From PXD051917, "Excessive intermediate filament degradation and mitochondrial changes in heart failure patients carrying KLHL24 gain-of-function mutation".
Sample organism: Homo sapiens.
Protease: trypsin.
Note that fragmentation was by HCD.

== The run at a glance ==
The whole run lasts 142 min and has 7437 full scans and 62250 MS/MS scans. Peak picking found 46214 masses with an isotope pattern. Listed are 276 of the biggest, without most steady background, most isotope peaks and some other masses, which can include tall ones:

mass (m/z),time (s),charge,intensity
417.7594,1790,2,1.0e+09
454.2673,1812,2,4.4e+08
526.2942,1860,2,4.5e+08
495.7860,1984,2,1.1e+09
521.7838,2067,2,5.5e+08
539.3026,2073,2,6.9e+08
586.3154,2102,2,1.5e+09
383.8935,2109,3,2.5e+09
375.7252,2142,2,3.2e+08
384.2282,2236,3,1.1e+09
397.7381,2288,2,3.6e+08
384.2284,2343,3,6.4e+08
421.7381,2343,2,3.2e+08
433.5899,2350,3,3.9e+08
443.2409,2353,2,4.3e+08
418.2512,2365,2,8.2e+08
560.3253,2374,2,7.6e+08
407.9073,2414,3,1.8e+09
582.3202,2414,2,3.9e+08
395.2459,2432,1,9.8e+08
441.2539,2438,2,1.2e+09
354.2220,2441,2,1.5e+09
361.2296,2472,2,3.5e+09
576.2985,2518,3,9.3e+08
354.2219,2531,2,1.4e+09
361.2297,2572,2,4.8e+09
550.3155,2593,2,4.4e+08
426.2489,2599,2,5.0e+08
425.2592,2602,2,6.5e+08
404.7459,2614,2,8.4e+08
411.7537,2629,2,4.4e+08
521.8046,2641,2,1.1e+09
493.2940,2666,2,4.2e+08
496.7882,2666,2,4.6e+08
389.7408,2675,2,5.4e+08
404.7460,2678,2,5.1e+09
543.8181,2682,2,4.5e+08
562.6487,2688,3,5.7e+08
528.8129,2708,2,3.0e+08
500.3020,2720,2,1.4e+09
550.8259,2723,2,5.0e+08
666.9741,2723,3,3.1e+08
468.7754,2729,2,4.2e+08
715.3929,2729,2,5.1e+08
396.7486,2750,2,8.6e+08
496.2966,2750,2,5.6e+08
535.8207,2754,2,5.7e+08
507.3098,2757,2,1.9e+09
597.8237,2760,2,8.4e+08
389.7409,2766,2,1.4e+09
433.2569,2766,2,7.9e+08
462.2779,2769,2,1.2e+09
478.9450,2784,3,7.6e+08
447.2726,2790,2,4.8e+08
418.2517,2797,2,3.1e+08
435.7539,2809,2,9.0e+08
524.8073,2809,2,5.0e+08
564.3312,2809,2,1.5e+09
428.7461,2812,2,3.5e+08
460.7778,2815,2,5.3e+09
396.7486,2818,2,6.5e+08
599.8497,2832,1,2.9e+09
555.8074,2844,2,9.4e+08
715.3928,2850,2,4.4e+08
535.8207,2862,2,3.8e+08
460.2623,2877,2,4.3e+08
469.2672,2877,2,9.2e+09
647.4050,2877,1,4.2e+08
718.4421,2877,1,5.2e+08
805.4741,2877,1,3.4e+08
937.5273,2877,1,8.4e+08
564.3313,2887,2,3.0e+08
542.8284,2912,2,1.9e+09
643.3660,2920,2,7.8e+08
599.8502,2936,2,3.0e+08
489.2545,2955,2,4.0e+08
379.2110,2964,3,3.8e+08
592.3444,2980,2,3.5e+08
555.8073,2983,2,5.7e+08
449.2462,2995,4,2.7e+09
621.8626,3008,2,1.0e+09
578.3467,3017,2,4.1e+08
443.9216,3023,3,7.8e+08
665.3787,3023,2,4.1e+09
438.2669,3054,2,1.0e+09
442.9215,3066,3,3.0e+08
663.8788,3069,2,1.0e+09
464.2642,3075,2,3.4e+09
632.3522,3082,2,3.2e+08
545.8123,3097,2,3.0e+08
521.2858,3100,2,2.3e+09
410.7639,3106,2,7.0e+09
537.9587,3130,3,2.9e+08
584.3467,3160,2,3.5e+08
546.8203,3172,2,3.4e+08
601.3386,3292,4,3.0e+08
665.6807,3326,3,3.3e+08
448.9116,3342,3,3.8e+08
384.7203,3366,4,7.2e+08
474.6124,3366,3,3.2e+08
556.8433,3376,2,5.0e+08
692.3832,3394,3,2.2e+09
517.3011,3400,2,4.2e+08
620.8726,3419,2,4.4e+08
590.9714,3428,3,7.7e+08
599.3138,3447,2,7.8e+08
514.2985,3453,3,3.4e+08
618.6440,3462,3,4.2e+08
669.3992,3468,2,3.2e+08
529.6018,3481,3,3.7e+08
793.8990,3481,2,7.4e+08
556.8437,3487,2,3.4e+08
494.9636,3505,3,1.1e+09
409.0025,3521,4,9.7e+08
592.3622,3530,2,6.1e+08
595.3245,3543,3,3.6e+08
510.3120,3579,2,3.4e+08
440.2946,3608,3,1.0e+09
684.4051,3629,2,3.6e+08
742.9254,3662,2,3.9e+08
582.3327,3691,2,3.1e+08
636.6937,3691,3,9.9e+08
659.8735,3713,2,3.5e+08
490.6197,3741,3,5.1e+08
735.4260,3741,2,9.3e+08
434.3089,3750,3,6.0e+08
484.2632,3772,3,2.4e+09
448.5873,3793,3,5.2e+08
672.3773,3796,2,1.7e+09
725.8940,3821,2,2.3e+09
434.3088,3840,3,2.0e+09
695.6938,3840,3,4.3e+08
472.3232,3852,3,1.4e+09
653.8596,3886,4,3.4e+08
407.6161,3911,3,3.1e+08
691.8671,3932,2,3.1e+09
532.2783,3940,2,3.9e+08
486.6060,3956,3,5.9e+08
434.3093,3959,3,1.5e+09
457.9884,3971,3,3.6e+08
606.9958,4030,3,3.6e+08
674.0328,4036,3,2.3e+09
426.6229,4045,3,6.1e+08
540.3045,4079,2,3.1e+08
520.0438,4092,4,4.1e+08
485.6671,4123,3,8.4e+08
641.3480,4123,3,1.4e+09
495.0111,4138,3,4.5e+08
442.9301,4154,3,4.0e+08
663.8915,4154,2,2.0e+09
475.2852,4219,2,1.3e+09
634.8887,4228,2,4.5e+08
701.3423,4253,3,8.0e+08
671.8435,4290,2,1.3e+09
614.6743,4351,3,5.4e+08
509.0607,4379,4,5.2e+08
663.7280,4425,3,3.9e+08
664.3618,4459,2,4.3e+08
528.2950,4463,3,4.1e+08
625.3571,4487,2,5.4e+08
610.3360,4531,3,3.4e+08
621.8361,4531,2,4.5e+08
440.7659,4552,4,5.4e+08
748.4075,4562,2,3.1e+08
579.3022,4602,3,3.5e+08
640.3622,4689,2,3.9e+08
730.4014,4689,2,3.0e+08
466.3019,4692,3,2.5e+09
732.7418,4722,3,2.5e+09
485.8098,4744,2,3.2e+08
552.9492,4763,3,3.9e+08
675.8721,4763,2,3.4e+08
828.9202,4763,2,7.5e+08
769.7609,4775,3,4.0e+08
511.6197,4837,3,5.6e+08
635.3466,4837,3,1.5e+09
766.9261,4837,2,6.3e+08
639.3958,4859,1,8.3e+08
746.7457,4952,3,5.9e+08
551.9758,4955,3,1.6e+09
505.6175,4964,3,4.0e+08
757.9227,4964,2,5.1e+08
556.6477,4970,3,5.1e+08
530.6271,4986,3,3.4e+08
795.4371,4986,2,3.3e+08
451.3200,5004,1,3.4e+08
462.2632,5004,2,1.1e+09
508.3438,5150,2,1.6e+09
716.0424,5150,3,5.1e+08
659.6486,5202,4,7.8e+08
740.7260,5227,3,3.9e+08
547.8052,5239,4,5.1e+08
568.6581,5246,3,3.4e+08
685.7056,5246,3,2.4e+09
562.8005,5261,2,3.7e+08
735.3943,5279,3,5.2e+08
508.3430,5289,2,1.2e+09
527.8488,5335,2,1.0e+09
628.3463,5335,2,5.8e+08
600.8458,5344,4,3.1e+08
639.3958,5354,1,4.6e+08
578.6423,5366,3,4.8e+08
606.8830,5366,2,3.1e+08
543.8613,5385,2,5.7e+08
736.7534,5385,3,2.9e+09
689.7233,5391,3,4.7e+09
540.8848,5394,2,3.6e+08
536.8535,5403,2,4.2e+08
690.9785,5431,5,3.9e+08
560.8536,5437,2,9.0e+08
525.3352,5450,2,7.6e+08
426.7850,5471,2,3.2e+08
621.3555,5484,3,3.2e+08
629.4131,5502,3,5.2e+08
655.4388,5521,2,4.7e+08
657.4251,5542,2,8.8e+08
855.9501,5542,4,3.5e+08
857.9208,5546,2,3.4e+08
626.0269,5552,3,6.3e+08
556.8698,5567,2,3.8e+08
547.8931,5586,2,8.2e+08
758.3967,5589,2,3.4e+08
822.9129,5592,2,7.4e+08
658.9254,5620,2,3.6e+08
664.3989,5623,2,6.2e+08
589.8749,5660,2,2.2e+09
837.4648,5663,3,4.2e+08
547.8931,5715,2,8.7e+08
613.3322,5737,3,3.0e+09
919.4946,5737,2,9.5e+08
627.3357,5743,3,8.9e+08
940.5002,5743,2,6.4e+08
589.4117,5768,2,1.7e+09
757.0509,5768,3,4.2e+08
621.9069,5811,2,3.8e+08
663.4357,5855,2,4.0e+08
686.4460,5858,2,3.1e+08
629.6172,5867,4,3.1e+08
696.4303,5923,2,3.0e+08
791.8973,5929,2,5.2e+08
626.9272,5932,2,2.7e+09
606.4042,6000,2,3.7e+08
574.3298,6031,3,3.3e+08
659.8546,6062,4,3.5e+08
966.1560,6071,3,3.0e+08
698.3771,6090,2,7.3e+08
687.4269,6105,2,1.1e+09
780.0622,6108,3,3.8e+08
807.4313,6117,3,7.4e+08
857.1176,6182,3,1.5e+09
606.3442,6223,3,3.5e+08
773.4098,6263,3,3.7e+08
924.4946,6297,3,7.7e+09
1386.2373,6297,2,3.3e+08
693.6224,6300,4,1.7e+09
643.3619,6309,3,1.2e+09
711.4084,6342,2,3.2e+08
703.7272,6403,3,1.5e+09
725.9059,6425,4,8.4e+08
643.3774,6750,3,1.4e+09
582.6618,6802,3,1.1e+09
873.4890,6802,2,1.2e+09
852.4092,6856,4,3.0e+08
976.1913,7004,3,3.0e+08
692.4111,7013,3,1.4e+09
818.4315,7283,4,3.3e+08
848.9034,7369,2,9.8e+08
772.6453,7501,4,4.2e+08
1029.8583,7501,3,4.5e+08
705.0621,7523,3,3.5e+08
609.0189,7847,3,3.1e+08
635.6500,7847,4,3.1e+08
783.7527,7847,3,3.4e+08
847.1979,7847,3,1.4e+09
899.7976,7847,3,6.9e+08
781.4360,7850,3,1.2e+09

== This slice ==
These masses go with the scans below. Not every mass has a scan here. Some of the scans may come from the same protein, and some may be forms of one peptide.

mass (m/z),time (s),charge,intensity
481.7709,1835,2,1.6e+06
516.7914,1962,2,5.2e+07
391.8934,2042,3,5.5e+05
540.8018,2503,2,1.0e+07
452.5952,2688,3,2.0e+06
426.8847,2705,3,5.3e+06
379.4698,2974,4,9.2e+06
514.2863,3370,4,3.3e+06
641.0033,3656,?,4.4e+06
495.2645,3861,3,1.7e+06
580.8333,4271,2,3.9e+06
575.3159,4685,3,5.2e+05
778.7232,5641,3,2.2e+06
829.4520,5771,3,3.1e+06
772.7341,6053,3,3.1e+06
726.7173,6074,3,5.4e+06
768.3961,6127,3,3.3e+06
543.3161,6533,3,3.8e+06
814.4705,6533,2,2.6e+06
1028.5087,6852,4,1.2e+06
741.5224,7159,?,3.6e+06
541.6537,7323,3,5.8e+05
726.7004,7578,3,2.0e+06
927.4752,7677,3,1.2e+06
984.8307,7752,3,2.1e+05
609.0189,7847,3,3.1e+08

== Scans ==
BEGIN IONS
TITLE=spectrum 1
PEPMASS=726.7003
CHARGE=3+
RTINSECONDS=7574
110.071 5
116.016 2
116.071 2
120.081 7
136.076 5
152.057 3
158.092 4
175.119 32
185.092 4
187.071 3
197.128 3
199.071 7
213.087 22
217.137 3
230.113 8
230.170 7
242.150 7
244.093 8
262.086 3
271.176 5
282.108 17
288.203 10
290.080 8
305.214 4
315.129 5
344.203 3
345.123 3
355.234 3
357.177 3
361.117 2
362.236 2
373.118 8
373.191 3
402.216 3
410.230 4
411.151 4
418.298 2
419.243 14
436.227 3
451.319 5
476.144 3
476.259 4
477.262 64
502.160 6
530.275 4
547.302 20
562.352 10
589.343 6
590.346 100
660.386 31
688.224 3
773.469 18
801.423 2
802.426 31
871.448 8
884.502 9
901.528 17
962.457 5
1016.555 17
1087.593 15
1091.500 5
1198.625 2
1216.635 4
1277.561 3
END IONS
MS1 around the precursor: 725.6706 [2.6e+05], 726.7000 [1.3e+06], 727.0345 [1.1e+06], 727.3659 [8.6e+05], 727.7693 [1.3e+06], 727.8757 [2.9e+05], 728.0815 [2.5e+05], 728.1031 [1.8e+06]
Labelled peaks: 175.119 is y(1) +R | 288.203 is y(2) +I | 419.243 is y(3) +M | 547.302 is y(4) +Q | 660.386 is y(5) +L | 773.469 is y(6) +L | 901.528 is y(7) +Q | 1016.555 is y(8) +D | 1087.593 is y(9) +A | 1216.635 is y(10) +E | 362.236 is b(1) +(tmtpro)-G | 477.262 is b(2) +D | 590.346 is b(3) +L | 802.426 is b(5) +PD | 962.457 is b(6) +C(cam) | 1091.500 is b(7) +E | 1277.561 is b(9) +AD | 158.092 is y(1)-NH3 | 271.176 is y(2)-NH3 | 402.216 is y(3)-NH3 | 530.275 is y(4)-NH3 | 884.502 is y(7)-NH3 | 1198.625 is y(10)-H2O | 562.352 is a(3) | 185.092 is PD-CO internal | 187.071 is AD internal | 213.087 is PD internal | 242.150 is QL internal | 244.093 is DQ internal | 262.086 is C(cam)E-CO internal | 290.080 is C(cam)E internal | 315.129 is ADQ internal | 355.234 is QLL internal | 357.177 is DQL internal | 361.117 is C(cam)EA internal | 373.118 is PDC(cam) internal | 373.191 is LQM internal | 476.144 is DC(cam)EA internal | 502.160 is PDC(cam)E internal | 688.224 is PDC(cam)EAD internal | 305.214 is cleaved tag
Interpretation: (tmtpro)-GDLPDC(cam)EADQLLQMIR
How sure: very strong, 99%
Not ruled out: none

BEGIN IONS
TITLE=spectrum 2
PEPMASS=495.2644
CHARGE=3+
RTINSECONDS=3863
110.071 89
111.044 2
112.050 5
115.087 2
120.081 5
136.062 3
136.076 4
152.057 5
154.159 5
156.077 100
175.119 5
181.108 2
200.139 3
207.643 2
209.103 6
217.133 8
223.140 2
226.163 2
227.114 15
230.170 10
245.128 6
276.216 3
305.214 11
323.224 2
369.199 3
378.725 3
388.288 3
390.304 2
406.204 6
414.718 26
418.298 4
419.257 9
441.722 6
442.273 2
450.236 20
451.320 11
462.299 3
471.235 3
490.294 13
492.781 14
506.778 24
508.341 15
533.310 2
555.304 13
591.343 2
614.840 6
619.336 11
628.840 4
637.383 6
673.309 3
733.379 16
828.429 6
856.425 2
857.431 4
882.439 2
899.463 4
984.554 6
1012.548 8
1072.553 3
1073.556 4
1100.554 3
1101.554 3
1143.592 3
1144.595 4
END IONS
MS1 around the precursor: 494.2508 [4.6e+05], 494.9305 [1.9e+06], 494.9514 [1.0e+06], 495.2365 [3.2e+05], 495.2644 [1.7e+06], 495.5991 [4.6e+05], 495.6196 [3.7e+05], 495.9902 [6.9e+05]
Labelled peaks: nothing assigned
Interpretation: unassigned

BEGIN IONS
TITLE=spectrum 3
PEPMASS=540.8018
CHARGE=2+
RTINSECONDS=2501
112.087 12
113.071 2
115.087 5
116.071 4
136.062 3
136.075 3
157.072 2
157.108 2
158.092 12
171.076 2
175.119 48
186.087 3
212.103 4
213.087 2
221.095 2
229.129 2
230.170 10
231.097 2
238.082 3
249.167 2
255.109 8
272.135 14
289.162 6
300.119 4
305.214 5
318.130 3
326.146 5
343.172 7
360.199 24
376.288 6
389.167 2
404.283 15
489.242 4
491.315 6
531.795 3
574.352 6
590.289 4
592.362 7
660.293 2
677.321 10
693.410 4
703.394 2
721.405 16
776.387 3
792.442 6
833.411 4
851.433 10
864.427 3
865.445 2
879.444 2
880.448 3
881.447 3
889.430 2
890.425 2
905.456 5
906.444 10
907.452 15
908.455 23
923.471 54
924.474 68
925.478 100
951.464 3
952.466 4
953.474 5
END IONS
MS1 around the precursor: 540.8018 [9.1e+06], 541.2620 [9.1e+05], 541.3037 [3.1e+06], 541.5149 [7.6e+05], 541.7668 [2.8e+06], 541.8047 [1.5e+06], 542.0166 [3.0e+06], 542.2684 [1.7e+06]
Labelled peaks: 175.119 is y(1) +R | 289.162 is y(2) +N | 360.199 is y(3) +A | 489.242 is y(4) +E | 590.289 is y(5) +T | 677.321 is y(6) +S | 404.283 is b(1) +(tmtpro)-V | 491.315 is b(2) +S | 592.362 is b(3) +T | 721.405 is b(4) +E | 792.442 is b(5) +A | 157.108 is y(1)-H2O | 158.092 is y(1)-NH3 | 272.135 is y(2)-NH3 | 343.172 is y(3)-NH3 | 660.293 is y(6)-NH3 | 574.352 is b(3)-H2O | 703.394 is b(4)-H2O | 376.288 is a(1) | 693.410 is a(4) | 531.795 is prec-H2O(2+) | 300.119 is STE-H2O internal | 318.130 is STE internal | 389.167 is STEA internal | 112.087 is R-NH3 immonium | 305.214 is cleaved tag
Interpretation: (tmtpro)-VSTEANR
How sure: very strong, 99%
Not ruled out: none

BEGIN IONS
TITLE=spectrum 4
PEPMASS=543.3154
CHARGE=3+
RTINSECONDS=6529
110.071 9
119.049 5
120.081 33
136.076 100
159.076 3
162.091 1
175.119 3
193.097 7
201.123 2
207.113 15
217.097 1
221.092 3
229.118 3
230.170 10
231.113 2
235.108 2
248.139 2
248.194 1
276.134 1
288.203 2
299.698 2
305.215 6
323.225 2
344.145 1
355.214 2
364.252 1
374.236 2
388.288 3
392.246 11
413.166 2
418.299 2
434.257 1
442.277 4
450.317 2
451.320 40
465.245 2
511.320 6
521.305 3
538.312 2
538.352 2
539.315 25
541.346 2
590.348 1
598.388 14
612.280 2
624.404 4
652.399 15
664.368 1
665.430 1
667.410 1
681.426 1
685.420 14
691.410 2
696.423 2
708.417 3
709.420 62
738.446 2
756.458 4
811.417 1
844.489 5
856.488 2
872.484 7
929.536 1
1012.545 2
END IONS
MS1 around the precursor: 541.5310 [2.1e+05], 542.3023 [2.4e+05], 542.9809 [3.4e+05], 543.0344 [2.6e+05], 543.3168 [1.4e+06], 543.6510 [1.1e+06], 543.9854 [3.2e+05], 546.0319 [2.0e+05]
Labelled peaks: 451.320 is y(1) +K(tmtpro) | 598.388 is y(2) +F | 299.698 is y(2)(2+) | 685.420 is y(3) +S | 756.458 is y(4) +A | 392.246 is b(1) +(tmtpro)-S | 539.315 is b(2) +F | 652.399 is b(3) +L | 709.420 is b(4) +G | 872.484 is b(5) +Y | 667.410 is y(3)-H2O | 738.446 is y(4)-H2O | 521.305 is b(2)-H2O | 691.410 is b(4)-H2O | 1012.545 is b(7)-H2O | 364.252 is a(1) | 511.320 is a(2) | 624.404 is a(3) | 681.426 is a(4) | 844.489 is a(5) | 159.076 is AS internal | 193.097 is GY-CO internal | 207.113 is YA-CO internal | 221.092 is GY internal | 235.108 is YA internal | 120.081 is F immonium | 136.076 is Y immonium | 305.215 is cleaved tag
Interpretation: (tmtpro)-SFLGYASFK(tmtpro)
How sure: very strong, 99%
Not ruled out: none

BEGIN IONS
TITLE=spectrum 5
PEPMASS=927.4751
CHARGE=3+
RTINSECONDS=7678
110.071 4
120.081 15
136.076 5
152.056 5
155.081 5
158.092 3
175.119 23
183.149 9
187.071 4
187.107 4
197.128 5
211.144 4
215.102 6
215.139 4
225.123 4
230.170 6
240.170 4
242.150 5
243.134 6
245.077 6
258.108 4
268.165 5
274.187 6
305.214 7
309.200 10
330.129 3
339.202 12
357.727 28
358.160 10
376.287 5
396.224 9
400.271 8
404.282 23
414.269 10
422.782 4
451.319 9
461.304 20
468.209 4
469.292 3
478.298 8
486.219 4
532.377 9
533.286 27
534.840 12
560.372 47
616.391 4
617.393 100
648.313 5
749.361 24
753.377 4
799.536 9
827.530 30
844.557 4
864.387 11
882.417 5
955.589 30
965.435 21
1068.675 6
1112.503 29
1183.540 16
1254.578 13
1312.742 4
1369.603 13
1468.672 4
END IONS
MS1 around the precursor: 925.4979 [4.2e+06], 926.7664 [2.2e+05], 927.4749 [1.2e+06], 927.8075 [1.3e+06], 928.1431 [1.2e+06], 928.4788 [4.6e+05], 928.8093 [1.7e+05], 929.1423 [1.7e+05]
Labelled peaks: 175.119 is y(1) +R | 274.187 is y(2) +V | 533.286 is y(4) +C(cam)V | 648.313 is y(5) +D | 749.361 is y(6) +T | 864.387 is y(7) +D | 965.435 is y(8) +T | 1112.503 is y(9) +F | 1183.540 is y(10) +A | 1254.578 is y(11) +A | 1369.603 is y(12) +D | 1468.672 is y(13) +V | 404.282 is b(1) +(tmtpro)-V | 461.304 is b(2) +G | 560.372 is b(3) +V | 617.393 is b(4) +G | 827.530 is b(6) +PL | 955.589 is b(7) +Q | 1068.675 is b(8) +L | 1312.742 is b(10) +ED | 158.092 is y(1)-NH3 | 376.287 is a(1) | 532.377 is a(3) | 799.536 is a(6) | 155.081 is GP internal | 183.149 is PL-CO internal | 187.071 is DA internal | 187.107 is DV-CO internal | 211.144 is PL internal | 215.102 is DV internal | 215.139 is LE-CO internal | 225.123 is LE-H2O internal | 242.150 is LQ internal | 243.134 is LE internal | 245.077 is ED internal | 258.108 is DAA internal | 268.165 is GPL internal | 330.129 is DVD internal | 339.202 is PLQ internal | 358.160 is LED internal | 396.224 is GPLQ internal | 486.219 is QLED internal | 120.081 is F immonium | 305.214 is cleaved tag
Interpretation: (tmtpro)-VGVGPLQLEDVDAAFTDTDC(cam)VVR
How sure: very strong, 99%
Not ruled out: none

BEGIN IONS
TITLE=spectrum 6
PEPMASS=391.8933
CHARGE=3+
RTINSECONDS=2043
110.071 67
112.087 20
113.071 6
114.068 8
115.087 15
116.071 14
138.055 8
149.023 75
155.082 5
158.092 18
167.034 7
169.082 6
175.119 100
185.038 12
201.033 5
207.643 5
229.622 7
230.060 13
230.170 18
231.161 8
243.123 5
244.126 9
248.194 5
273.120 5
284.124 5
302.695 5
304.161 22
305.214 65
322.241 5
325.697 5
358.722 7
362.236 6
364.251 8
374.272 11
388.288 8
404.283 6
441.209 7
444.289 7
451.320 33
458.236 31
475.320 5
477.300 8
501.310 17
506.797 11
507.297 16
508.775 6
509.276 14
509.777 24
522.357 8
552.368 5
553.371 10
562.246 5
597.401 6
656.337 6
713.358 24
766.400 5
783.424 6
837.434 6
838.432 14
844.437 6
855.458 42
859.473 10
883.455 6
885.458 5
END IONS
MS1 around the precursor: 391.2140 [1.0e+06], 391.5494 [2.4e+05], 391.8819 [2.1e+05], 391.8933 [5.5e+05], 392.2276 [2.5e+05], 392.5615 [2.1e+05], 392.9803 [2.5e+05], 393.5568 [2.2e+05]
Labelled peaks: 175.119 is y(1) +R | 458.236 is y(4) +PAD | 229.622 is y(4)(2+) | 656.337 is y(6) +PT | 713.358 is y(7) +G | 231.161 is b(1)(2+) +(tmtpro)-R | 358.722 is b(4)(2+) +GPT | 158.092 is y(1)-NH3 | 273.120 is y(2)-NH3 | 441.209 is y(4)-NH3 | 501.310 is b(2)-NH3 | 284.124 is PAD internal | 112.087 is R-NH3 immonium | 305.214 is cleaved tag
Interpretation: (tmtpro)-RGPTPADR
How sure: very strong, 98%
Not ruled out: none

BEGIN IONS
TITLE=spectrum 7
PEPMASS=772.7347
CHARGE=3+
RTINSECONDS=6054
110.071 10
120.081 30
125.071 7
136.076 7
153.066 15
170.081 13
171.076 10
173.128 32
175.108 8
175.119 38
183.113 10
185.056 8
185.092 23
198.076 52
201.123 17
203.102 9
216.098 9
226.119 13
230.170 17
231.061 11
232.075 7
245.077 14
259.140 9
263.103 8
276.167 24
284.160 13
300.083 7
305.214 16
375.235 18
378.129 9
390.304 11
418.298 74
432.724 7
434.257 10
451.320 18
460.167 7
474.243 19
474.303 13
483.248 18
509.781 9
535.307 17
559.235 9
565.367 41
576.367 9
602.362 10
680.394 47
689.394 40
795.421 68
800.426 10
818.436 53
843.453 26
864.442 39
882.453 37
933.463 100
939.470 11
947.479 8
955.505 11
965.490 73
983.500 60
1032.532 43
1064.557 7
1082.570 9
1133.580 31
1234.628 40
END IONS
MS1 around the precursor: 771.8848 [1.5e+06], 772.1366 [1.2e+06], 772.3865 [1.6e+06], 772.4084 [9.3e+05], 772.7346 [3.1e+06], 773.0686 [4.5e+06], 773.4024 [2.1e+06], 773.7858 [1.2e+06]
Labelled peaks: 175.119 is y(1) +R | 276.167 is y(2) +T | 375.235 is y(3) +V | 474.303 is y(4) +V | 602.362 is y(5) +Q | 689.394 is y(6) +S | 818.436 is y(7) +E | 933.463 is y(8) +D | 1032.532 is y(9) +V | 1133.580 is y(10) +T | 1234.628 is y(11) +T | 418.298 is b(1) +(tmtpro)-L | 565.367 is b(2) +F | 680.394 is b(3) +D | 795.421 is b(4) +D | 882.453 is b(5) +S | 983.500 is b(6) +T | 1082.570 is b(7) +V | 259.140 is y(2)-NH3 | 800.426 is y(7)-H2O | 864.442 is b(5)-H2O | 965.490 is b(6)-H2O | 1064.557 is b(7)-H2O | 390.304 is a(1) | 955.505 is a(6) | 173.128 is TV-CO internal | 175.108 is TT-CO internal | 183.113 is TV-H2O internal | 185.092 is TT-H2O internal | 201.123 is TV internal | 203.102 is TT internal | 216.098 is SQ internal | 231.061 is DD internal | 245.077 is DE internal | 263.103 is FD internal | 378.129 is FDD internal | 460.167 is DESQ internal | 120.081 is F immonium | 305.214 is cleaved tag
Interpretation: (tmtpro)-LFDDSTVTTVDESQVVTR
How sure: very strong, 99%
Not ruled out: none

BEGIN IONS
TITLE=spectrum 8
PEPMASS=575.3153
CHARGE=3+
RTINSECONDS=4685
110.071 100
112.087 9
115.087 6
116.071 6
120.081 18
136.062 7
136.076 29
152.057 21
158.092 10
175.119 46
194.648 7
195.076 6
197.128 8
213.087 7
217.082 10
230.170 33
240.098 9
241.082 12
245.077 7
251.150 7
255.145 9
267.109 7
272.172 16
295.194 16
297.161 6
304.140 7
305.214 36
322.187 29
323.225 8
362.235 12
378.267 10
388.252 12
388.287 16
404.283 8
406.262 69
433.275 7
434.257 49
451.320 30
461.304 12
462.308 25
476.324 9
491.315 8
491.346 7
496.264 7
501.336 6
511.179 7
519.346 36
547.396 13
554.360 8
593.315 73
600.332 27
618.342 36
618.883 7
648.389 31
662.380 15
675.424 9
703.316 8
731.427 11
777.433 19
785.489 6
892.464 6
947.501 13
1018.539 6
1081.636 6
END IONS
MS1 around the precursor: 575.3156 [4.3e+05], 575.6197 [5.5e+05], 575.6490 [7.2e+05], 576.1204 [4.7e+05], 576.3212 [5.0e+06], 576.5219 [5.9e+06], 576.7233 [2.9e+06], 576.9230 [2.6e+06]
Labelled peaks: 175.119 is y(1) +R | 272.172 is y(2) +P | 496.264 is y(4) +SH | 593.315 is y(5) +P | 297.161 is y(5)(2+) | 777.433 is y(7) +AI | 892.464 is y(8) +D | 434.257 is b(1) +(tmtpro)-E | 618.342 is b(3) +PS | 731.427 is b(4) +L | 947.501 is b(6) +TD | 1018.539 is b(7) +A | 158.092 is y(1)-NH3 | 255.145 is y(2)-NH3 | 600.332 is b(3)-H2O | 406.262 is a(1) | 217.082 is TD internal | 110.071 is H immonium | 112.087 is R-NH3 immonium | 305.214 is cleaved tag
Interpretation: (tmtpro)-EPSLTDAIPSHPR
How sure: very strong, 99%
Not ruled out: none

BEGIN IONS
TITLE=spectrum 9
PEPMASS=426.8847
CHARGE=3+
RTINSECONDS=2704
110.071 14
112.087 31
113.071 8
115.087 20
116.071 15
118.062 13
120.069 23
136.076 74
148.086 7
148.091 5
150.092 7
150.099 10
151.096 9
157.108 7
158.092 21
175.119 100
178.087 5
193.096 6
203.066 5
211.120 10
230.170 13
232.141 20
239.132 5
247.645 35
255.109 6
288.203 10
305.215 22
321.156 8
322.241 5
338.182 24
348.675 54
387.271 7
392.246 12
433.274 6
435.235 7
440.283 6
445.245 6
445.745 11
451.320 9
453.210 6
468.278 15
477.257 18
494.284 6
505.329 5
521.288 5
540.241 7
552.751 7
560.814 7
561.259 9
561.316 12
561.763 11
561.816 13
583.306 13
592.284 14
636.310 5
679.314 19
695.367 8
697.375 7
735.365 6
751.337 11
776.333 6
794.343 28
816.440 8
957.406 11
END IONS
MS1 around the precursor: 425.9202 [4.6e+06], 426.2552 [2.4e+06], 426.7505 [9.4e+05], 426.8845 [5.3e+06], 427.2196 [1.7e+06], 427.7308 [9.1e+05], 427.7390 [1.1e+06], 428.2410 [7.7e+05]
Labelled peaks: 175.119 is y(1) +R | 338.182 is y(2) +Y | 494.284 is y(3) +R | 247.645 is y(3)(2+) | 348.675 is y(5)(2+) +SD | 468.278 is b(1) +(tmtpro)-Y | 583.306 is b(2) +D | 157.108 is y(1)-H2O | 158.092 is y(1)-NH3 | 321.156 is y(2)-NH3 | 477.257 is y(3)-NH3 | 239.132 is y(3)-NH3(2+) | 592.284 is y(4)-NH3 | 679.314 is y(5)-NH3 | 794.343 is y(6)-NH3 | 440.283 is a(1) | 203.066 is DS internal | 112.087 is R-NH3 immonium | 136.076 is Y immonium | 305.215 is cleaved tag
Interpretation: (tmtpro)-YDSDRYR
How sure: strong, 95%
Not ruled out: none

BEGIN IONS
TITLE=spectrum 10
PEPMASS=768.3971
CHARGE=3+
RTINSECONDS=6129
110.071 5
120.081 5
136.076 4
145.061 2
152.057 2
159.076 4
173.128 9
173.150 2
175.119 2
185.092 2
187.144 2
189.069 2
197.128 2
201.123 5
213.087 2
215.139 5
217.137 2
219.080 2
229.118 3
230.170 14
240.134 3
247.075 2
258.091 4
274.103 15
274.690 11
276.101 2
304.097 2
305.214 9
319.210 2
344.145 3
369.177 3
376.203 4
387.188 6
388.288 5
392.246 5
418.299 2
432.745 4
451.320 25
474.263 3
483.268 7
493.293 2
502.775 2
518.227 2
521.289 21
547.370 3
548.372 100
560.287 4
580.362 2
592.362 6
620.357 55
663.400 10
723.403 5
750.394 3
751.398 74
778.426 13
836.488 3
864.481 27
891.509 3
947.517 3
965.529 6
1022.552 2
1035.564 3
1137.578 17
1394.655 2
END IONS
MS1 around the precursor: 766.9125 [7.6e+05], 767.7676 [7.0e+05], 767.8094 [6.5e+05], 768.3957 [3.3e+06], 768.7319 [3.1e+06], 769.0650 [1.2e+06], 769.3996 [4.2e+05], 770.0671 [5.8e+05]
Labelled peaks: 451.320 is y(1) +K(tmtpro) | 548.372 is y(2) +P | 274.690 is y(2)(2+) | 663.400 is y(3) +D | 778.426 is y(4) +D | 891.509 is y(5) +L | 1035.564 is y(7) +GS | 392.246 is b(1) +(tmtpro)-S | 521.289 is b(2) +E | 620.357 is b(3) +V | 751.398 is b(4) +M | 864.481 is b(5) +L | 965.529 is b(6) +T | 1022.552 is b(7) +G | 1137.578 is b(8) +D | 947.517 is b(6)-H2O | 1394.655 is b(11)-H2O | 493.293 is a(2) | 592.362 is a(3) | 723.403 is a(4) | 836.488 is a(5) | 145.061 is GS internal | 159.076 is TG internal | 173.128 is SL-CO internal | 185.092 is DP-CO internal | 187.144 is LT-CO internal | 189.069 is MG internal | 197.128 is LT-H2O internal | 201.123 is SL internal | 213.087 is DP internal | 215.139 is LT internal | 219.080 is DM-CO internal | 229.118 is EV internal | 247.075 is DM internal | 258.091 is MGS-H2O internal | 274.103 is TGD internal | 276.101 is MGS internal | 304.097 is GDM internal | 344.145 is LDD internal | 387.188 is LTGD internal | 305.214 is cleaved tag
Interpretation: (tmtpro)-SEVMLTGDMGSLDDPK(tmtpro)
How sure: very strong, 99%
Not ruled out: none

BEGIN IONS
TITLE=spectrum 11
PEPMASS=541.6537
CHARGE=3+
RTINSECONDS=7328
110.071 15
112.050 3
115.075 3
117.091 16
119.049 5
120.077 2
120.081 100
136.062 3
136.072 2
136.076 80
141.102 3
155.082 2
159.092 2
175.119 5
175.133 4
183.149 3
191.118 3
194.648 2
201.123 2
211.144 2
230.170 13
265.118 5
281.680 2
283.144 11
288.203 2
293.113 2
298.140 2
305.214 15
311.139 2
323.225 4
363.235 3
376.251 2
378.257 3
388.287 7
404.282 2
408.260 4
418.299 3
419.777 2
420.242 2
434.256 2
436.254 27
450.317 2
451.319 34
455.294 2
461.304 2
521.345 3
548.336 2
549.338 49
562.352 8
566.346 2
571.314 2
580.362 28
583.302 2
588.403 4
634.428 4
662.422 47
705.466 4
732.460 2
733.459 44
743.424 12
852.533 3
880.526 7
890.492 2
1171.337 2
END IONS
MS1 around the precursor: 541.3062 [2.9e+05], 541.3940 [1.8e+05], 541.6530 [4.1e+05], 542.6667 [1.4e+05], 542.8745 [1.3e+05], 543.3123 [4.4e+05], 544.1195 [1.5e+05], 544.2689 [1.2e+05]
Labelled peaks: 451.319 is y(1) +K(tmtpro) | 580.362 is y(2) +E | 743.424 is y(3) +Y | 890.492 is y(4) +F | 436.254 is b(1) +(tmtpro)-M | 549.338 is b(2) +L | 662.422 is b(3) +L | 733.459 is b(4) +A | 880.526 is b(5) +F | 562.352 is y(2)-H2O | 281.680 is y(2)-H2O(2+) | 408.260 is a(1) | 521.345 is a(2) | 634.428 is a(3) | 705.466 is a(4) | 852.533 is a(5) | 265.118 is YE-CO internal | 283.144 is FY-CO internal | 293.113 is YE internal | 311.139 is FY internal | 120.081 is F immonium | 136.076 is Y immonium | 305.214 is cleaved tag
Interpretation: (tmtpro)-MLLAFYEK(tmtpro)
How sure: very strong, 99%
Not ruled out: none

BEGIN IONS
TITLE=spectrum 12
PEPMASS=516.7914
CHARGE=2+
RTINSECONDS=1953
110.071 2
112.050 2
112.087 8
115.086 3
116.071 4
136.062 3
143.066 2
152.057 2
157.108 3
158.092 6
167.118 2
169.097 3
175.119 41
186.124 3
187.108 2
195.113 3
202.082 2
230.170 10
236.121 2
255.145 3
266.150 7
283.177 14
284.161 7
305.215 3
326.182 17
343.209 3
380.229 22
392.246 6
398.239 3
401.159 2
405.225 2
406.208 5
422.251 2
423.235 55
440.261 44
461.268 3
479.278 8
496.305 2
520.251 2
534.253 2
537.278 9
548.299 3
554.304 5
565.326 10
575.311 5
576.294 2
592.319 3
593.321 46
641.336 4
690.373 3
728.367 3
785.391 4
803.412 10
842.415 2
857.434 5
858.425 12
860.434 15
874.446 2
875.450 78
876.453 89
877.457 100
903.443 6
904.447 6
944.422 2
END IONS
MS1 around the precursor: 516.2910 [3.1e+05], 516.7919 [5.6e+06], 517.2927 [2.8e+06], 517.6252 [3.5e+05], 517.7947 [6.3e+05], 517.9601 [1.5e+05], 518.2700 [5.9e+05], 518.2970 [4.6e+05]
Labelled peaks: 175.119 is y(1) +R | 343.209 is y(3) +PA | 440.261 is y(4) +P | 554.304 is y(5) +N | 641.336 is y(6) +S | 392.246 is b(1) +(tmtpro)-S | 479.278 is b(2) +S | 593.321 is b(3) +N | 690.373 is b(4) +P | 157.108 is y(1)-H2O | 158.092 is y(1)-NH3 | 326.182 is y(3)-NH3 | 422.251 is y(4)-H2O | 423.235 is y(4)-NH3 | 537.278 is y(5)-NH3 | 461.268 is b(2)-H2O | 575.311 is b(3)-H2O | 576.294 is b(3)-NH3 | 565.326 is a(3) | 266.150 is PPA internal | 112.087 is R-NH3 immonium | 305.215 is cleaved tag
Interpretation: (tmtpro)-SSNPPAR
How sure: strong, 90%
Not ruled out: none

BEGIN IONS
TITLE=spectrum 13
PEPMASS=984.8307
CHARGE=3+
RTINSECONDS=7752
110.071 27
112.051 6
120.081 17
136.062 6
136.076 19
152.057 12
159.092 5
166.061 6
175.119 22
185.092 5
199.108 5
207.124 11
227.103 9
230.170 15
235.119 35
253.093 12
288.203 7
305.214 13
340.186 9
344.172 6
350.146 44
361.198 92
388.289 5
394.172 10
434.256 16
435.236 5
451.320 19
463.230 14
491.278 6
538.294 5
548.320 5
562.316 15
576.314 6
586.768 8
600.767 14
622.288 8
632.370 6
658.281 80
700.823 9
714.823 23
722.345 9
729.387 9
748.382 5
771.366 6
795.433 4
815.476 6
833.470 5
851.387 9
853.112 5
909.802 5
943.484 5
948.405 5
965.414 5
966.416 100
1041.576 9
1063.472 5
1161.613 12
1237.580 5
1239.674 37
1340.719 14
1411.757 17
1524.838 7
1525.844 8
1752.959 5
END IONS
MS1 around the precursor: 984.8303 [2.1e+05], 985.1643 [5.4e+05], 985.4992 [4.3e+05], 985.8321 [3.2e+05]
Labelled peaks: 175.119 is y(1) +R | 361.198 is y(2) +W | 815.476 is y(6) | 1041.576 is y(8) +PE | 1239.674 is y(10) +PT | 1340.719 is y(11) +T | 1411.757 is y(12) +A | 1524.838 is y(13) +L | 1752.959 is y(15) +DL | 434.256 is b(1) +(tmtpro)-E | 491.278 is b(2) +G | 562.316 is b(3) +A | 722.345 is b(4) +C(cam) | 851.387 is b(5) +E | 966.416 is b(6) +D | 1063.472 is b(7) +P | 600.767 is b(8)(2+) +H | 658.281 is b(9)(2+) +D | 714.823 is b(10)(2+) +L | 771.366 is b(11)(2+) +L | 344.172 is y(2)-NH3 | 948.405 is b(6)-H2O | 199.108 is TP internal | 207.124 is PH-CO internal | 227.103 is PE internal | 235.119 is PH internal | 253.093 is HD internal | 340.186 is PEL internal | 350.146 is DPH internal | 463.230 is PHDL internal | 576.314 is PHDLL internal | 110.071 is H immonium | 159.092 is W immonium | 305.214 is cleaved tag | 1525.844 is y(13) iso1
Interpretation: (tmtpro)-EGAC(cam)EDPHDLLATPTPELLLDWR
How sure: very strong, 99%
Not ruled out: none

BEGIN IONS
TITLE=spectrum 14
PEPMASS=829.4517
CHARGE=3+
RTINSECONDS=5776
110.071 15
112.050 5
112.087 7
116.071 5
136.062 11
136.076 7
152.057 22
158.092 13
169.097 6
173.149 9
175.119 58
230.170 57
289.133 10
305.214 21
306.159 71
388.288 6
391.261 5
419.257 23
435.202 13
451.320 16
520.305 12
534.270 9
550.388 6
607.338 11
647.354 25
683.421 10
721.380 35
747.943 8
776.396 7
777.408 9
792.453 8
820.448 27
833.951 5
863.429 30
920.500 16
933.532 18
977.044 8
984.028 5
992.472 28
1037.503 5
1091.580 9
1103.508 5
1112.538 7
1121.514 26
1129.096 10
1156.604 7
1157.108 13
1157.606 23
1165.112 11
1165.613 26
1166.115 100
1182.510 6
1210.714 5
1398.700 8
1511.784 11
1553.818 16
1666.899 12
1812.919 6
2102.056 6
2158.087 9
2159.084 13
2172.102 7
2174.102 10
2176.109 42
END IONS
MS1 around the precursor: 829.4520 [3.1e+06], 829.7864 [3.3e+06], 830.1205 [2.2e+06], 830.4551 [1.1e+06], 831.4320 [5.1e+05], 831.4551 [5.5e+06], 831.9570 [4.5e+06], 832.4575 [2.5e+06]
Labelled peaks: 175.119 is y(1) +R | 306.159 is y(2) +M | 435.202 is y(3) +E | 534.270 is y(4) +V | 647.354 is y(5) +L | 776.396 is y(6) +E | 863.429 is y(7) +S | 992.472 is y(8) +E | 1121.514 is y(9) +E | 1553.818 is y(10) +K(tmtpro) | 777.408 is y(10)(2+) | 1666.899 is y(11) +I | 833.951 is y(11)(2+) | 984.028 is y(14)(2+) +SNV | 419.257 is b(1) +(tmtpro)-N | 520.305 is b(2) +T | 607.338 is b(3) +S | 721.380 is b(4) +N | 820.448 is b(5) +V | 933.532 is b(6) +I | 683.421 is b(7)(2+) +K(tmtpro) | 747.943 is b(8)(2+) +E | 920.500 is b(11)(2+) +ESE | 977.044 is b(12)(2+) +L | 158.092 is y(1)-NH3 | 289.133 is y(2)-NH3 | 1103.508 is y(9)-H2O | 391.261 is a(1) | 792.453 is a(5) | 112.087 is R-NH3 immonium | 305.214 is cleaved tag
Interpretation: (tmtpro)-NTSNVIK(tmtpro)EESELVEMR
How sure: very strong, 99%
Not ruled out: none

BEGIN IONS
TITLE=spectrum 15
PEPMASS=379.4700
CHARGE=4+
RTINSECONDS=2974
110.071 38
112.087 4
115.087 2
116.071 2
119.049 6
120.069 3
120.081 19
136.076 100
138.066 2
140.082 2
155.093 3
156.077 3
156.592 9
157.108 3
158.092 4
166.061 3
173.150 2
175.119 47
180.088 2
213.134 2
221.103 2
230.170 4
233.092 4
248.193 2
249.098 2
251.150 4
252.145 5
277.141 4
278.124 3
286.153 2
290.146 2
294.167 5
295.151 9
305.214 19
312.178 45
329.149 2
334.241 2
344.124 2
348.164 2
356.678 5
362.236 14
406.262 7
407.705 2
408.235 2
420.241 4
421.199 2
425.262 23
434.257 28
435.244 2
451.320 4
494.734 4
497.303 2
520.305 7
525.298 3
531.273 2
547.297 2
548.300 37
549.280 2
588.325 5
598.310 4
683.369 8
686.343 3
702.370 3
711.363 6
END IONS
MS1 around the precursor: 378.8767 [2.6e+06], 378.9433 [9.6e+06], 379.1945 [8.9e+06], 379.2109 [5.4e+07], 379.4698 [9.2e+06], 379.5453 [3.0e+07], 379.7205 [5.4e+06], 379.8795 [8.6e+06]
Labelled peaks: 451.320 is y(1) +K(tmtpro) | 420.241 is b(1) +(tmtpro)-D | 549.280 is b(2) +E | 686.343 is b(3) +H | 407.705 is b(4)(2+) +Q | 531.273 is b(2)-H2O | 110.071 is H immonium | 305.214 is cleaved tag
Interpretation: (tmtpro)-DEHQLHK(tmtpro)
How sure: strong, 90%
Not ruled out: none

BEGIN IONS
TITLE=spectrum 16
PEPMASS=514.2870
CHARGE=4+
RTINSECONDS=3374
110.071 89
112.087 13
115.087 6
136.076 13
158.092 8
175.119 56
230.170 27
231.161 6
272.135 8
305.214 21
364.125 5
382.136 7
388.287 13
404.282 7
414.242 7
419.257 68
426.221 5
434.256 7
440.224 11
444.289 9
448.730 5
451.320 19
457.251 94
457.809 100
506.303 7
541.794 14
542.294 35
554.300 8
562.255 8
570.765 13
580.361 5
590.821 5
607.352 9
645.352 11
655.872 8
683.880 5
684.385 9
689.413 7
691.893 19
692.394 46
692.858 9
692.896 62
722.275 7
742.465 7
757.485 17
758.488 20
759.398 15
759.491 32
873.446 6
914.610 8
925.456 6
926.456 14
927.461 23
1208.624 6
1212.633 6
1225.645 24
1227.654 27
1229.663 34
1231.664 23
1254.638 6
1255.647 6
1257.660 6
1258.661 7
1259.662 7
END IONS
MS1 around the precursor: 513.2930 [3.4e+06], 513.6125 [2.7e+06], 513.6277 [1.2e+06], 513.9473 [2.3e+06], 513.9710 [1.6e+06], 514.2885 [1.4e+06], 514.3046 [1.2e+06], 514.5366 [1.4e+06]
Labelled peaks: 175.119 is y(1) +R | 914.610 is y(5) | 457.809 is y(5)(2+) | 419.257 is b(1) +(tmtpro)-N | 645.352 is b(3) +PE | 759.398 is b(4) +N | 448.730 is b(5)(2+) +H | 570.765 is b(7)(2+) +ED | 158.092 is y(1)-NH3 | 562.255 is b(7)-NH3(2+) | 364.125 is HED-H2O internal | 382.136 is HED internal | 722.275 is PENHED internal | 110.071 is H immonium | 112.087 is R-NH3 immonium | 305.214 is cleaved tag
Interpretation: (tmtpro)-NPENHEDPPLK(tmtpro)R
How sure: very strong, 99%
Not ruled out: none

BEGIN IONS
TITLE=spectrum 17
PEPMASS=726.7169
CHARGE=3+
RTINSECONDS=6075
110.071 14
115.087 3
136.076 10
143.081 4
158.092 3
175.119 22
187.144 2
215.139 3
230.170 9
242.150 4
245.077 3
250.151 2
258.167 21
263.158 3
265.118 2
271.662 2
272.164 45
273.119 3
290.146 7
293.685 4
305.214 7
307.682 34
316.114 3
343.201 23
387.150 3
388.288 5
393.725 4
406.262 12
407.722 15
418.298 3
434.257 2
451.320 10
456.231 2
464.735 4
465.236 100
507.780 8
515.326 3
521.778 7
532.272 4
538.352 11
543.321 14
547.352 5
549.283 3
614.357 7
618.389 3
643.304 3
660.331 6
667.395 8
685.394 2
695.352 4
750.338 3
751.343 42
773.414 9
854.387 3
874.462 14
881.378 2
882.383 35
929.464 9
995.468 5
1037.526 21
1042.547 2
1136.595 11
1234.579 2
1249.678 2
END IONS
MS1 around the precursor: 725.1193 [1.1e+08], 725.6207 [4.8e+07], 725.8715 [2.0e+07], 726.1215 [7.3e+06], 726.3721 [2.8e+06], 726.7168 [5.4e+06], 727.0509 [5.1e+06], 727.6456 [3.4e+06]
Labelled peaks: 175.119 is y(1) +R | 290.146 is y(2) +D | 532.272 is y(4) +LE | 660.331 is y(5) +Q | 773.414 is y(6) +L | 874.462 is y(7) +T | 1037.526 is y(8) +Y | 1136.595 is y(9) +V | 1249.678 is y(10) +I | 406.262 is b(1) +(tmtpro)-T | 543.321 is b(2) +H | 272.164 is b(2)(2+) | 614.357 is b(3) +A | 307.682 is b(3)(2+) | 685.394 is b(4) +A | 343.201 is b(4)(2+) | 407.722 is b(5)(2+) +E | 929.464 is b(6) +D | 465.236 is b(6)(2+) | 1042.547 is b(7) +I | 521.778 is b(7)(2+) | 158.092 is y(1)-NH3 | 273.119 is y(2)-NH3 | 643.304 is y(5)-NH3 | 263.158 is b(2)-H2O(2+) | 456.231 is b(6)-H2O(2+) | 515.326 is a(2) | 115.087 is AA-CO internal | 143.081 is AA internal | 187.144 is TL-CO internal | 215.139 is TL internal | 242.150 is LQ internal | 245.077 is ED internal | 265.118 is YT internal | 316.114 is AED internal | 387.150 is AAED internal | 110.071 is H immonium | 136.076 is Y immonium | 305.214 is cleaved tag
Interpretation: (tmtpro)-THAAEDIVYTLQLEDR
How sure: very strong, 99%
Not ruled out: none
Likely interfering peptide: (tmtpro)-EDSDMLAAGGK(tmtpro)IESNLESK(tmtpro) (4+), giving 451.320 is y(1) | 538.352 is y(2) | 549.283 is b(2) | 667.395 is y(3) | 751.343 is b(4) | 882.383 is b(5) | 995.468 is b(6)

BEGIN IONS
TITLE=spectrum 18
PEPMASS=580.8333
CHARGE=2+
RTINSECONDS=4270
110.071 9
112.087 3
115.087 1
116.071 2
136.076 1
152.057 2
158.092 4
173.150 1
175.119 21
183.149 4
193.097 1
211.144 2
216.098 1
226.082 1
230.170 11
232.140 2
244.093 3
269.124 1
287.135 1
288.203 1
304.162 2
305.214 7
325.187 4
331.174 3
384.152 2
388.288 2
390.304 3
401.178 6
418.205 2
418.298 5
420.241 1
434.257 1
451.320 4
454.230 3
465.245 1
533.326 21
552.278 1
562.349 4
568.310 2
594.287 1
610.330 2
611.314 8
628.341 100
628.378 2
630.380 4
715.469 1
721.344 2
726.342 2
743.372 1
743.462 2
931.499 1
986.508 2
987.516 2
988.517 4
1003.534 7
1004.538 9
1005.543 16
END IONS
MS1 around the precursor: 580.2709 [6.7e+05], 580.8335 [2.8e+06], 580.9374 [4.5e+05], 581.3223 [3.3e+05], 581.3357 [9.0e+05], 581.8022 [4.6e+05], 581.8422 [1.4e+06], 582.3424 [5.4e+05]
Labelled peaks: 175.119 is y(1) +R | 304.162 is y(2) +E | 418.205 is y(3) +N | 628.341 is y(5) +PI | 743.372 is y(6) +D | 418.298 is b(1) +(tmtpro)-I | 533.326 is b(2) +D | 630.380 is b(3) +P | 743.462 is b(4) +I | 158.092 is y(1)-NH3 | 287.135 is y(2)-NH3 | 401.178 is y(3)-NH3 | 610.330 is y(5)-H2O | 611.314 is y(5)-NH3 | 726.342 is y(6)-NH3 | 390.304 is a(1) | 715.469 is a(4) | 183.149 is PI-CO internal | 211.144 is PI internal | 216.098 is NE-CO internal | 226.082 is NE-H2O internal | 244.093 is NE internal | 325.187 is PIN internal | 454.230 is PINE internal | 112.087 is R-NH3 immonium | 305.214 is cleaved tag
Interpretation: (tmtpro)-IDPINER
How sure: very strong, 99%
Not ruled out: none

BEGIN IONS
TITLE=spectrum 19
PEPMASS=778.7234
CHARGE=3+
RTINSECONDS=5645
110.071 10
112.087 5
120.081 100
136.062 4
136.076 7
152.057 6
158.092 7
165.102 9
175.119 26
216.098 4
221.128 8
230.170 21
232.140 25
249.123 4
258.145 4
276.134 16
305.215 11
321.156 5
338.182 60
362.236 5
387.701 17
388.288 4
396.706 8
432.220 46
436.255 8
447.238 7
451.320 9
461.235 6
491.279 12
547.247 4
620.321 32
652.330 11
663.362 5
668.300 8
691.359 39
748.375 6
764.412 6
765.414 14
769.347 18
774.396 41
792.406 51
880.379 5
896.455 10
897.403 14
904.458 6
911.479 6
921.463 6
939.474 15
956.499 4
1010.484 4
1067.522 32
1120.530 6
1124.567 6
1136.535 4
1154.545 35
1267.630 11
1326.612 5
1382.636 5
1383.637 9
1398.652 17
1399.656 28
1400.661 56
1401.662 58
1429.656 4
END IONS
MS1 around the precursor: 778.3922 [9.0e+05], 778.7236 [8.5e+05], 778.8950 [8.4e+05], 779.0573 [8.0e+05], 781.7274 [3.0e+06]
Labelled peaks: 175.119 is y(1) +R | 338.182 is y(2) +Y | 668.300 is y(5) +NTD | 769.347 is y(6) +T | 897.403 is y(7) +Q | 1010.484 is y(8) +L | 1154.545 is y(10) +SG | 362.236 is b(1) +(tmtpro)-G | 491.279 is b(2) +E | 620.321 is b(3) +E | 691.359 is b(4) +A | 792.406 is b(5) +T | 939.474 is b(6) +F | 158.092 is y(1)-NH3 | 321.156 is y(2)-NH3 | 880.379 is y(7)-NH3 | 1136.535 is y(10)-H2O | 774.396 is b(5)-H2O | 921.463 is b(6)-H2O | 663.362 is a(4) | 764.412 is a(5) | 911.479 is a(6) | 216.098 is TN internal | 221.128 is TF-CO internal | 249.123 is TF internal | 258.145 is ISG internal | 276.134 is FQ internal | 112.087 is R-NH3 immonium | 120.081 is F immonium | 136.076 is Y immonium | 305.215 is cleaved tag
Interpretation: (tmtpro)-GEEATFQISGLQTNTDYR
How sure: very strong, 99%
Not ruled out: none
Likely interfering peptide: (tmtpro)-MSEIMIDAEGR (2+), giving 232.140 is y(2) | 432.220 is y(4) | 547.247 is y(5) | 652.330 is b(3) | 765.414 is b(4) | 896.455 is b(5) | 904.458 is y(8) | 1120.530 is y(10) | 1124.567 is b(7)

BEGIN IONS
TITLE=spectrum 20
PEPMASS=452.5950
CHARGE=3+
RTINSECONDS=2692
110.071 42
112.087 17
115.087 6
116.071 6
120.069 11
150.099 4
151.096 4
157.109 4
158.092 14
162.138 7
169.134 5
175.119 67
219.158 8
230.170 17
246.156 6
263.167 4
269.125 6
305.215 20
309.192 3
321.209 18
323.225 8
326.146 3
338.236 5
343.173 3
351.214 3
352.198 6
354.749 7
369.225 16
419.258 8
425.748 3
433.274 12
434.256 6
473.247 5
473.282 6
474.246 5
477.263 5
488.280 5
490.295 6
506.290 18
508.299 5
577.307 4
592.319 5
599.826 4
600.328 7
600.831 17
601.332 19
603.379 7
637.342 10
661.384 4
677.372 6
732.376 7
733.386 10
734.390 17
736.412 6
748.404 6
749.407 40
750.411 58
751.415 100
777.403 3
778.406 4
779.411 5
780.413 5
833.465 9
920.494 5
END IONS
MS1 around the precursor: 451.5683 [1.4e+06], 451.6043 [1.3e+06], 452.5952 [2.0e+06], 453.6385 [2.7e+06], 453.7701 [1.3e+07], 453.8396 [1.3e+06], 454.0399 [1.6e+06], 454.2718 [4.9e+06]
Labelled peaks: 175.119 is y(1) +R | 369.225 is y(3) +PP | 263.167 is y(4)(2+) +R | 425.748 is y(7)(2+) +PVE | 419.258 is b(1) +(tmtpro)-N | 506.290 is b(2) +S | 157.109 is y(1)-H2O | 158.092 is y(1)-NH3 | 351.214 is y(3)-H2O | 352.198 is y(3)-NH3 | 508.299 is y(4)-NH3 | 637.342 is y(5)-NH3 | 736.412 is y(6)-NH3 | 833.465 is y(7)-NH3 | 920.494 is y(8)-NH3 | 488.280 is b(2)-H2O | 112.087 is R-NH3 immonium | 305.215 is cleaved tag
Interpretation: (tmtpro)-NSPVERPPR
How sure: very strong, 99%
Not ruled out: none

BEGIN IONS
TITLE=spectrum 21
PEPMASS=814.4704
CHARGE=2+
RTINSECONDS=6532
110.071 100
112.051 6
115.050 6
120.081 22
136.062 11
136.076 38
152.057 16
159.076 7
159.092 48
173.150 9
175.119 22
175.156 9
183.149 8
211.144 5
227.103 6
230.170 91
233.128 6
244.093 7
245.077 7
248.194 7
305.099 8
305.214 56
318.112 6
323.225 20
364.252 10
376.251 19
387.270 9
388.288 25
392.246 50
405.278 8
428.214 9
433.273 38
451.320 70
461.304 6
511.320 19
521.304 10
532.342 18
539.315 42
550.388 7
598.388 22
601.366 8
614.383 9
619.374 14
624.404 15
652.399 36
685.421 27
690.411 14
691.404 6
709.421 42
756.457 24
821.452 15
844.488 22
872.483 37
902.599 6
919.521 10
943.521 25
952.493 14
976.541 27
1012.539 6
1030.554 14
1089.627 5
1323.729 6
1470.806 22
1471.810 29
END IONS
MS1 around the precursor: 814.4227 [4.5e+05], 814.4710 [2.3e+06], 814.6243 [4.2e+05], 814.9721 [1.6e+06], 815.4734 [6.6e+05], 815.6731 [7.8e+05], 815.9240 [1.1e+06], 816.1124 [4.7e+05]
Same neutral mass as scan 4, in a different charge state and at about the same time. The peaks in common include that scan's b(2), b(3), b(4), b(5), y(1), y(2), y(3) and y(4).
Labelled peaks: 451.320 is y(1) +K(tmtpro) | 598.388 is y(2) +F | 685.421 is y(3) +S | 756.457 is y(4) +A | 919.521 is y(5) +Y | 976.541 is y(6) +G | 1089.627 is y(7) +L | 392.246 is b(1) +(tmtpro)-S | 539.315 is b(2) +F | 652.399 is b(3) +L | 709.421 is b(4) +G | 872.483 is b(5) +Y | 943.521 is b(6) +A | 1030.554 is b(7) +S | 521.304 is b(2)-H2O | 691.404 is b(4)-H2O | 1012.539 is b(7)-H2O | 364.252 is a(1) | 511.320 is a(2) | 624.404 is a(3) | 844.488 is a(5) | 159.076 is AS internal | 120.081 is F immonium | 136.076 is Y immonium | 305.214 is cleaved tag
Interpretation: (tmtpro)-SFLGYASFK(tmtpro)
How sure: very strong, 99%
Not ruled out: none

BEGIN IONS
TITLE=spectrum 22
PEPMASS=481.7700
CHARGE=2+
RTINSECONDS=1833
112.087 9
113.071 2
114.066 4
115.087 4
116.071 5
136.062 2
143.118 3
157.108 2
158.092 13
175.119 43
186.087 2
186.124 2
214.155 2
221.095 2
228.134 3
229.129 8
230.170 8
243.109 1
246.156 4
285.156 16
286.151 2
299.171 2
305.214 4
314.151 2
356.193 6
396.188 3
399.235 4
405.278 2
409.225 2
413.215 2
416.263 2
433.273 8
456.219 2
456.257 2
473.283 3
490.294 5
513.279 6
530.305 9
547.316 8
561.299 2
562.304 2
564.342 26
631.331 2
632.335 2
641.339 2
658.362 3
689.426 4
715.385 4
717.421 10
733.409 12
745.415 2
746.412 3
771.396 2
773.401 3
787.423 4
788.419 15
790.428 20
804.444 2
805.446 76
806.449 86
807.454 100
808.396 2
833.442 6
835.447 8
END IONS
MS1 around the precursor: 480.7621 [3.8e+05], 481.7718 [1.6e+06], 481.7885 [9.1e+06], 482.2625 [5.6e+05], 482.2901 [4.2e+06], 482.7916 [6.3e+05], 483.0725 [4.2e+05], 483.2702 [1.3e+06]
Labelled peaks: nothing assigned
Interpretation: unknown

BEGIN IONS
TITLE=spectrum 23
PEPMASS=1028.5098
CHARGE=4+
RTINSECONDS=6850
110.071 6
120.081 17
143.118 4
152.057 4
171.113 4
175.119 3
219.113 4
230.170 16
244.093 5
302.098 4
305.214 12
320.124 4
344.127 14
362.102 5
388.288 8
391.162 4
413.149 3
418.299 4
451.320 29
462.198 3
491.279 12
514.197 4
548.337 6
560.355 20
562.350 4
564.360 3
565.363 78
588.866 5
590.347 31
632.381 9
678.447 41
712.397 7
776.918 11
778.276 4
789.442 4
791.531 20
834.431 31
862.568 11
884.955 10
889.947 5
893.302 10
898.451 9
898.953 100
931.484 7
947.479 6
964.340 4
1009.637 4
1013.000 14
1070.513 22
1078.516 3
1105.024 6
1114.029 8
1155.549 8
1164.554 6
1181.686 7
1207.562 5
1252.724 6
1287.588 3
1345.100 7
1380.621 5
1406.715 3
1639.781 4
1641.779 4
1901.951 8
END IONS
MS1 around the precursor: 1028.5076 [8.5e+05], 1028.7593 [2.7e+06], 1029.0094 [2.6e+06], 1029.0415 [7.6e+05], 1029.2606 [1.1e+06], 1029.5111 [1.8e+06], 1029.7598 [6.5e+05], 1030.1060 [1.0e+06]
Labelled peaks: 451.320 is y(1) +K(tmtpro) | 565.363 is y(2) +N | 678.447 is y(3) +I | 791.531 is y(4) +L | 862.568 is y(5) +A | 1009.637 is y(6) +F | 1181.686 is y(8) +GD | 1252.724 is y(9) +A | 491.279 is b(2) +(tmtpro)-GE | 590.347 is b(3) +V | 560.355 is b(5)(2+) +PK(tmtpro) | 588.866 is b(6)(2+) +G | 632.381 is b(7)(2+) +S | 712.397 is b(8)(2+) +C(cam) | 776.918 is b(9)(2+) +E | 834.431 is b(10)(2+) +D | 898.953 is b(11)(2+) +E | 947.479 is b(12)(2+) +P | 1013.000 is b(13)(2+) +M | 1070.513 is b(14)(2+) +D | 1114.029 is b(15)(2+) +S | 1164.554 is b(16)(2+) +T | 1287.588 is b(18)(2+) +MD | 1345.100 is b(19)(2+) +D | 1380.621 is b(20)(2+) +A | 548.337 is y(2)-NH3 | 889.947 is b(11)-H2O(2+) | 1105.024 is b(15)-H2O(2+) | 1155.549 is b(16)-H2O(2+) | 562.350 is a(3) | 143.118 is AV-CO internal | 171.113 is AV internal | 219.113 is FA internal | 244.093 is AGD internal | 302.098 is DDA internal | 320.124 is GDF internal | 344.127 is PMD internal | 362.102 is MDD internal | 391.162 is AGDF internal | 120.081 is F immonium | 305.214 is cleaved tag
Interpretation: (tmtpro)-GEVPK(tmtpro)GSC(cam)EDEPMDSTMDDAVAGDFALINK(tmtpro)
How sure: very strong, 99%
Not ruled out: none

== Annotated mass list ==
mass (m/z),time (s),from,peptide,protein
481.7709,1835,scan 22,not assigned,-
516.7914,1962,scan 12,(tmtpro)-SSNPPAR,EIF4B
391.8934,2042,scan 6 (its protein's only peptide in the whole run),(tmtpro)-RGPTPADR,CEP170B (rests on one peptide)
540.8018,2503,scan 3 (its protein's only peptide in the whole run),(tmtpro)-VSTEANR,RP2 (rests on one peptide)
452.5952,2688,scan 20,(tmtpro)-NSPVERPPR,USP19
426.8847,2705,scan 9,(tmtpro)-YDSDRYR,EIF4B
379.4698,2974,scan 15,(tmtpro)-DEHQLHK(tmtpro),INPP4B
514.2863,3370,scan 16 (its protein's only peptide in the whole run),(tmtpro)-NPENHEDPPLK(tmtpro)R,TRMT5 (rests on one peptide)
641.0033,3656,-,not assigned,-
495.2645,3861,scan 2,not assigned,-
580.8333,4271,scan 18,(tmtpro)-IDPINER,ATXN3 (or a close relative)
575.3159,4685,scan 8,(tmtpro)-EPSLTDAIPSHPR,INPP4B
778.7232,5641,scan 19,(tmtpro)-GEEATFQISGLQTNTDYR,FNDC3B
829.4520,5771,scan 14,(tmtpro)-NTSNVIK(tmtpro)EESELVEMR,FPGT
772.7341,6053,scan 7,(tmtpro)-LFDDSTVTTVDESQVVTR,USP19
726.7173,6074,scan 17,(tmtpro)-THAAEDIVYTLQLEDR,FNDC3B
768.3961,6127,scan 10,(tmtpro)-SEVMLTGDMGSLDDPK(tmtpro),FNDC3B
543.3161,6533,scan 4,(tmtpro)-SFLGYASFK(tmtpro),INPP4B
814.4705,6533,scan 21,(tmtpro)-SFLGYASFK(tmtpro),INPP4B
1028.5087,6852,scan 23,(tmtpro)-GEVPK(tmtpro)GSC(cam)EDEPMDSTMDDAVAGDFALINK(tmtpro),ATE1
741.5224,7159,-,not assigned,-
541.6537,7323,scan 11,(tmtpro)-MLLAFYEK(tmtpro),FPGT
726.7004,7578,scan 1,(tmtpro)-GDLPDC(cam)EADQLLQMIR,ATXN3
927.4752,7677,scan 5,(tmtpro)-VGVGPLQLEDVDAAFTDTDC(cam)VVR,USP19
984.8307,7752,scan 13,(tmtpro)-EGAC(cam)EDPHDLLATPTPELLLDWR,USP19
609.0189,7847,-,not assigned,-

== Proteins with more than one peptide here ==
- Scans 1 and 18: 2 peptides of Ataxin-3 (ATXN3, P54252). These scans cover residues 104-110 and 167-182 of its 361 residues. 1 of the peptides could also come from a close relative.
- Scans 4, 8, 15 and 21: 3 peptides of Inositol polyphosphate 4-phosphatase type II (INPP4B, O15327). These scans cover residues 143-151, 561-573 and 863-869 of its 924 residues.
- Scans 5, 7, 13 and 20: 4 peptides of Ubiquitin carboxyl-terminal hydrolase 19 (USP19, O94966). These scans cover residues 99-121, 133-155, 1187-1204 and 1215-1223 of its 1318 residues.
- Scans 9 and 12: 2 peptides of Eukaryotic translation initiation factor 4B (EIF4B, P23588). These scans cover residues 228-234 and 488-494 of its 611 residues.
- Scans 10, 17 and 19: 3 peptides of Fibronectin type III domain-containing protein 3B (FNDC3B, Q53EP0). These scans cover residues 985-1000, 1105-1122 and 1153-1168 of its 1204 residues.
- Scans 11 and 14: 2 peptides of Fucose-1-phosphate guanylyltransferase (FPGT, O14772). These scans cover residues 296-303 and 332-347 of its 607 residues.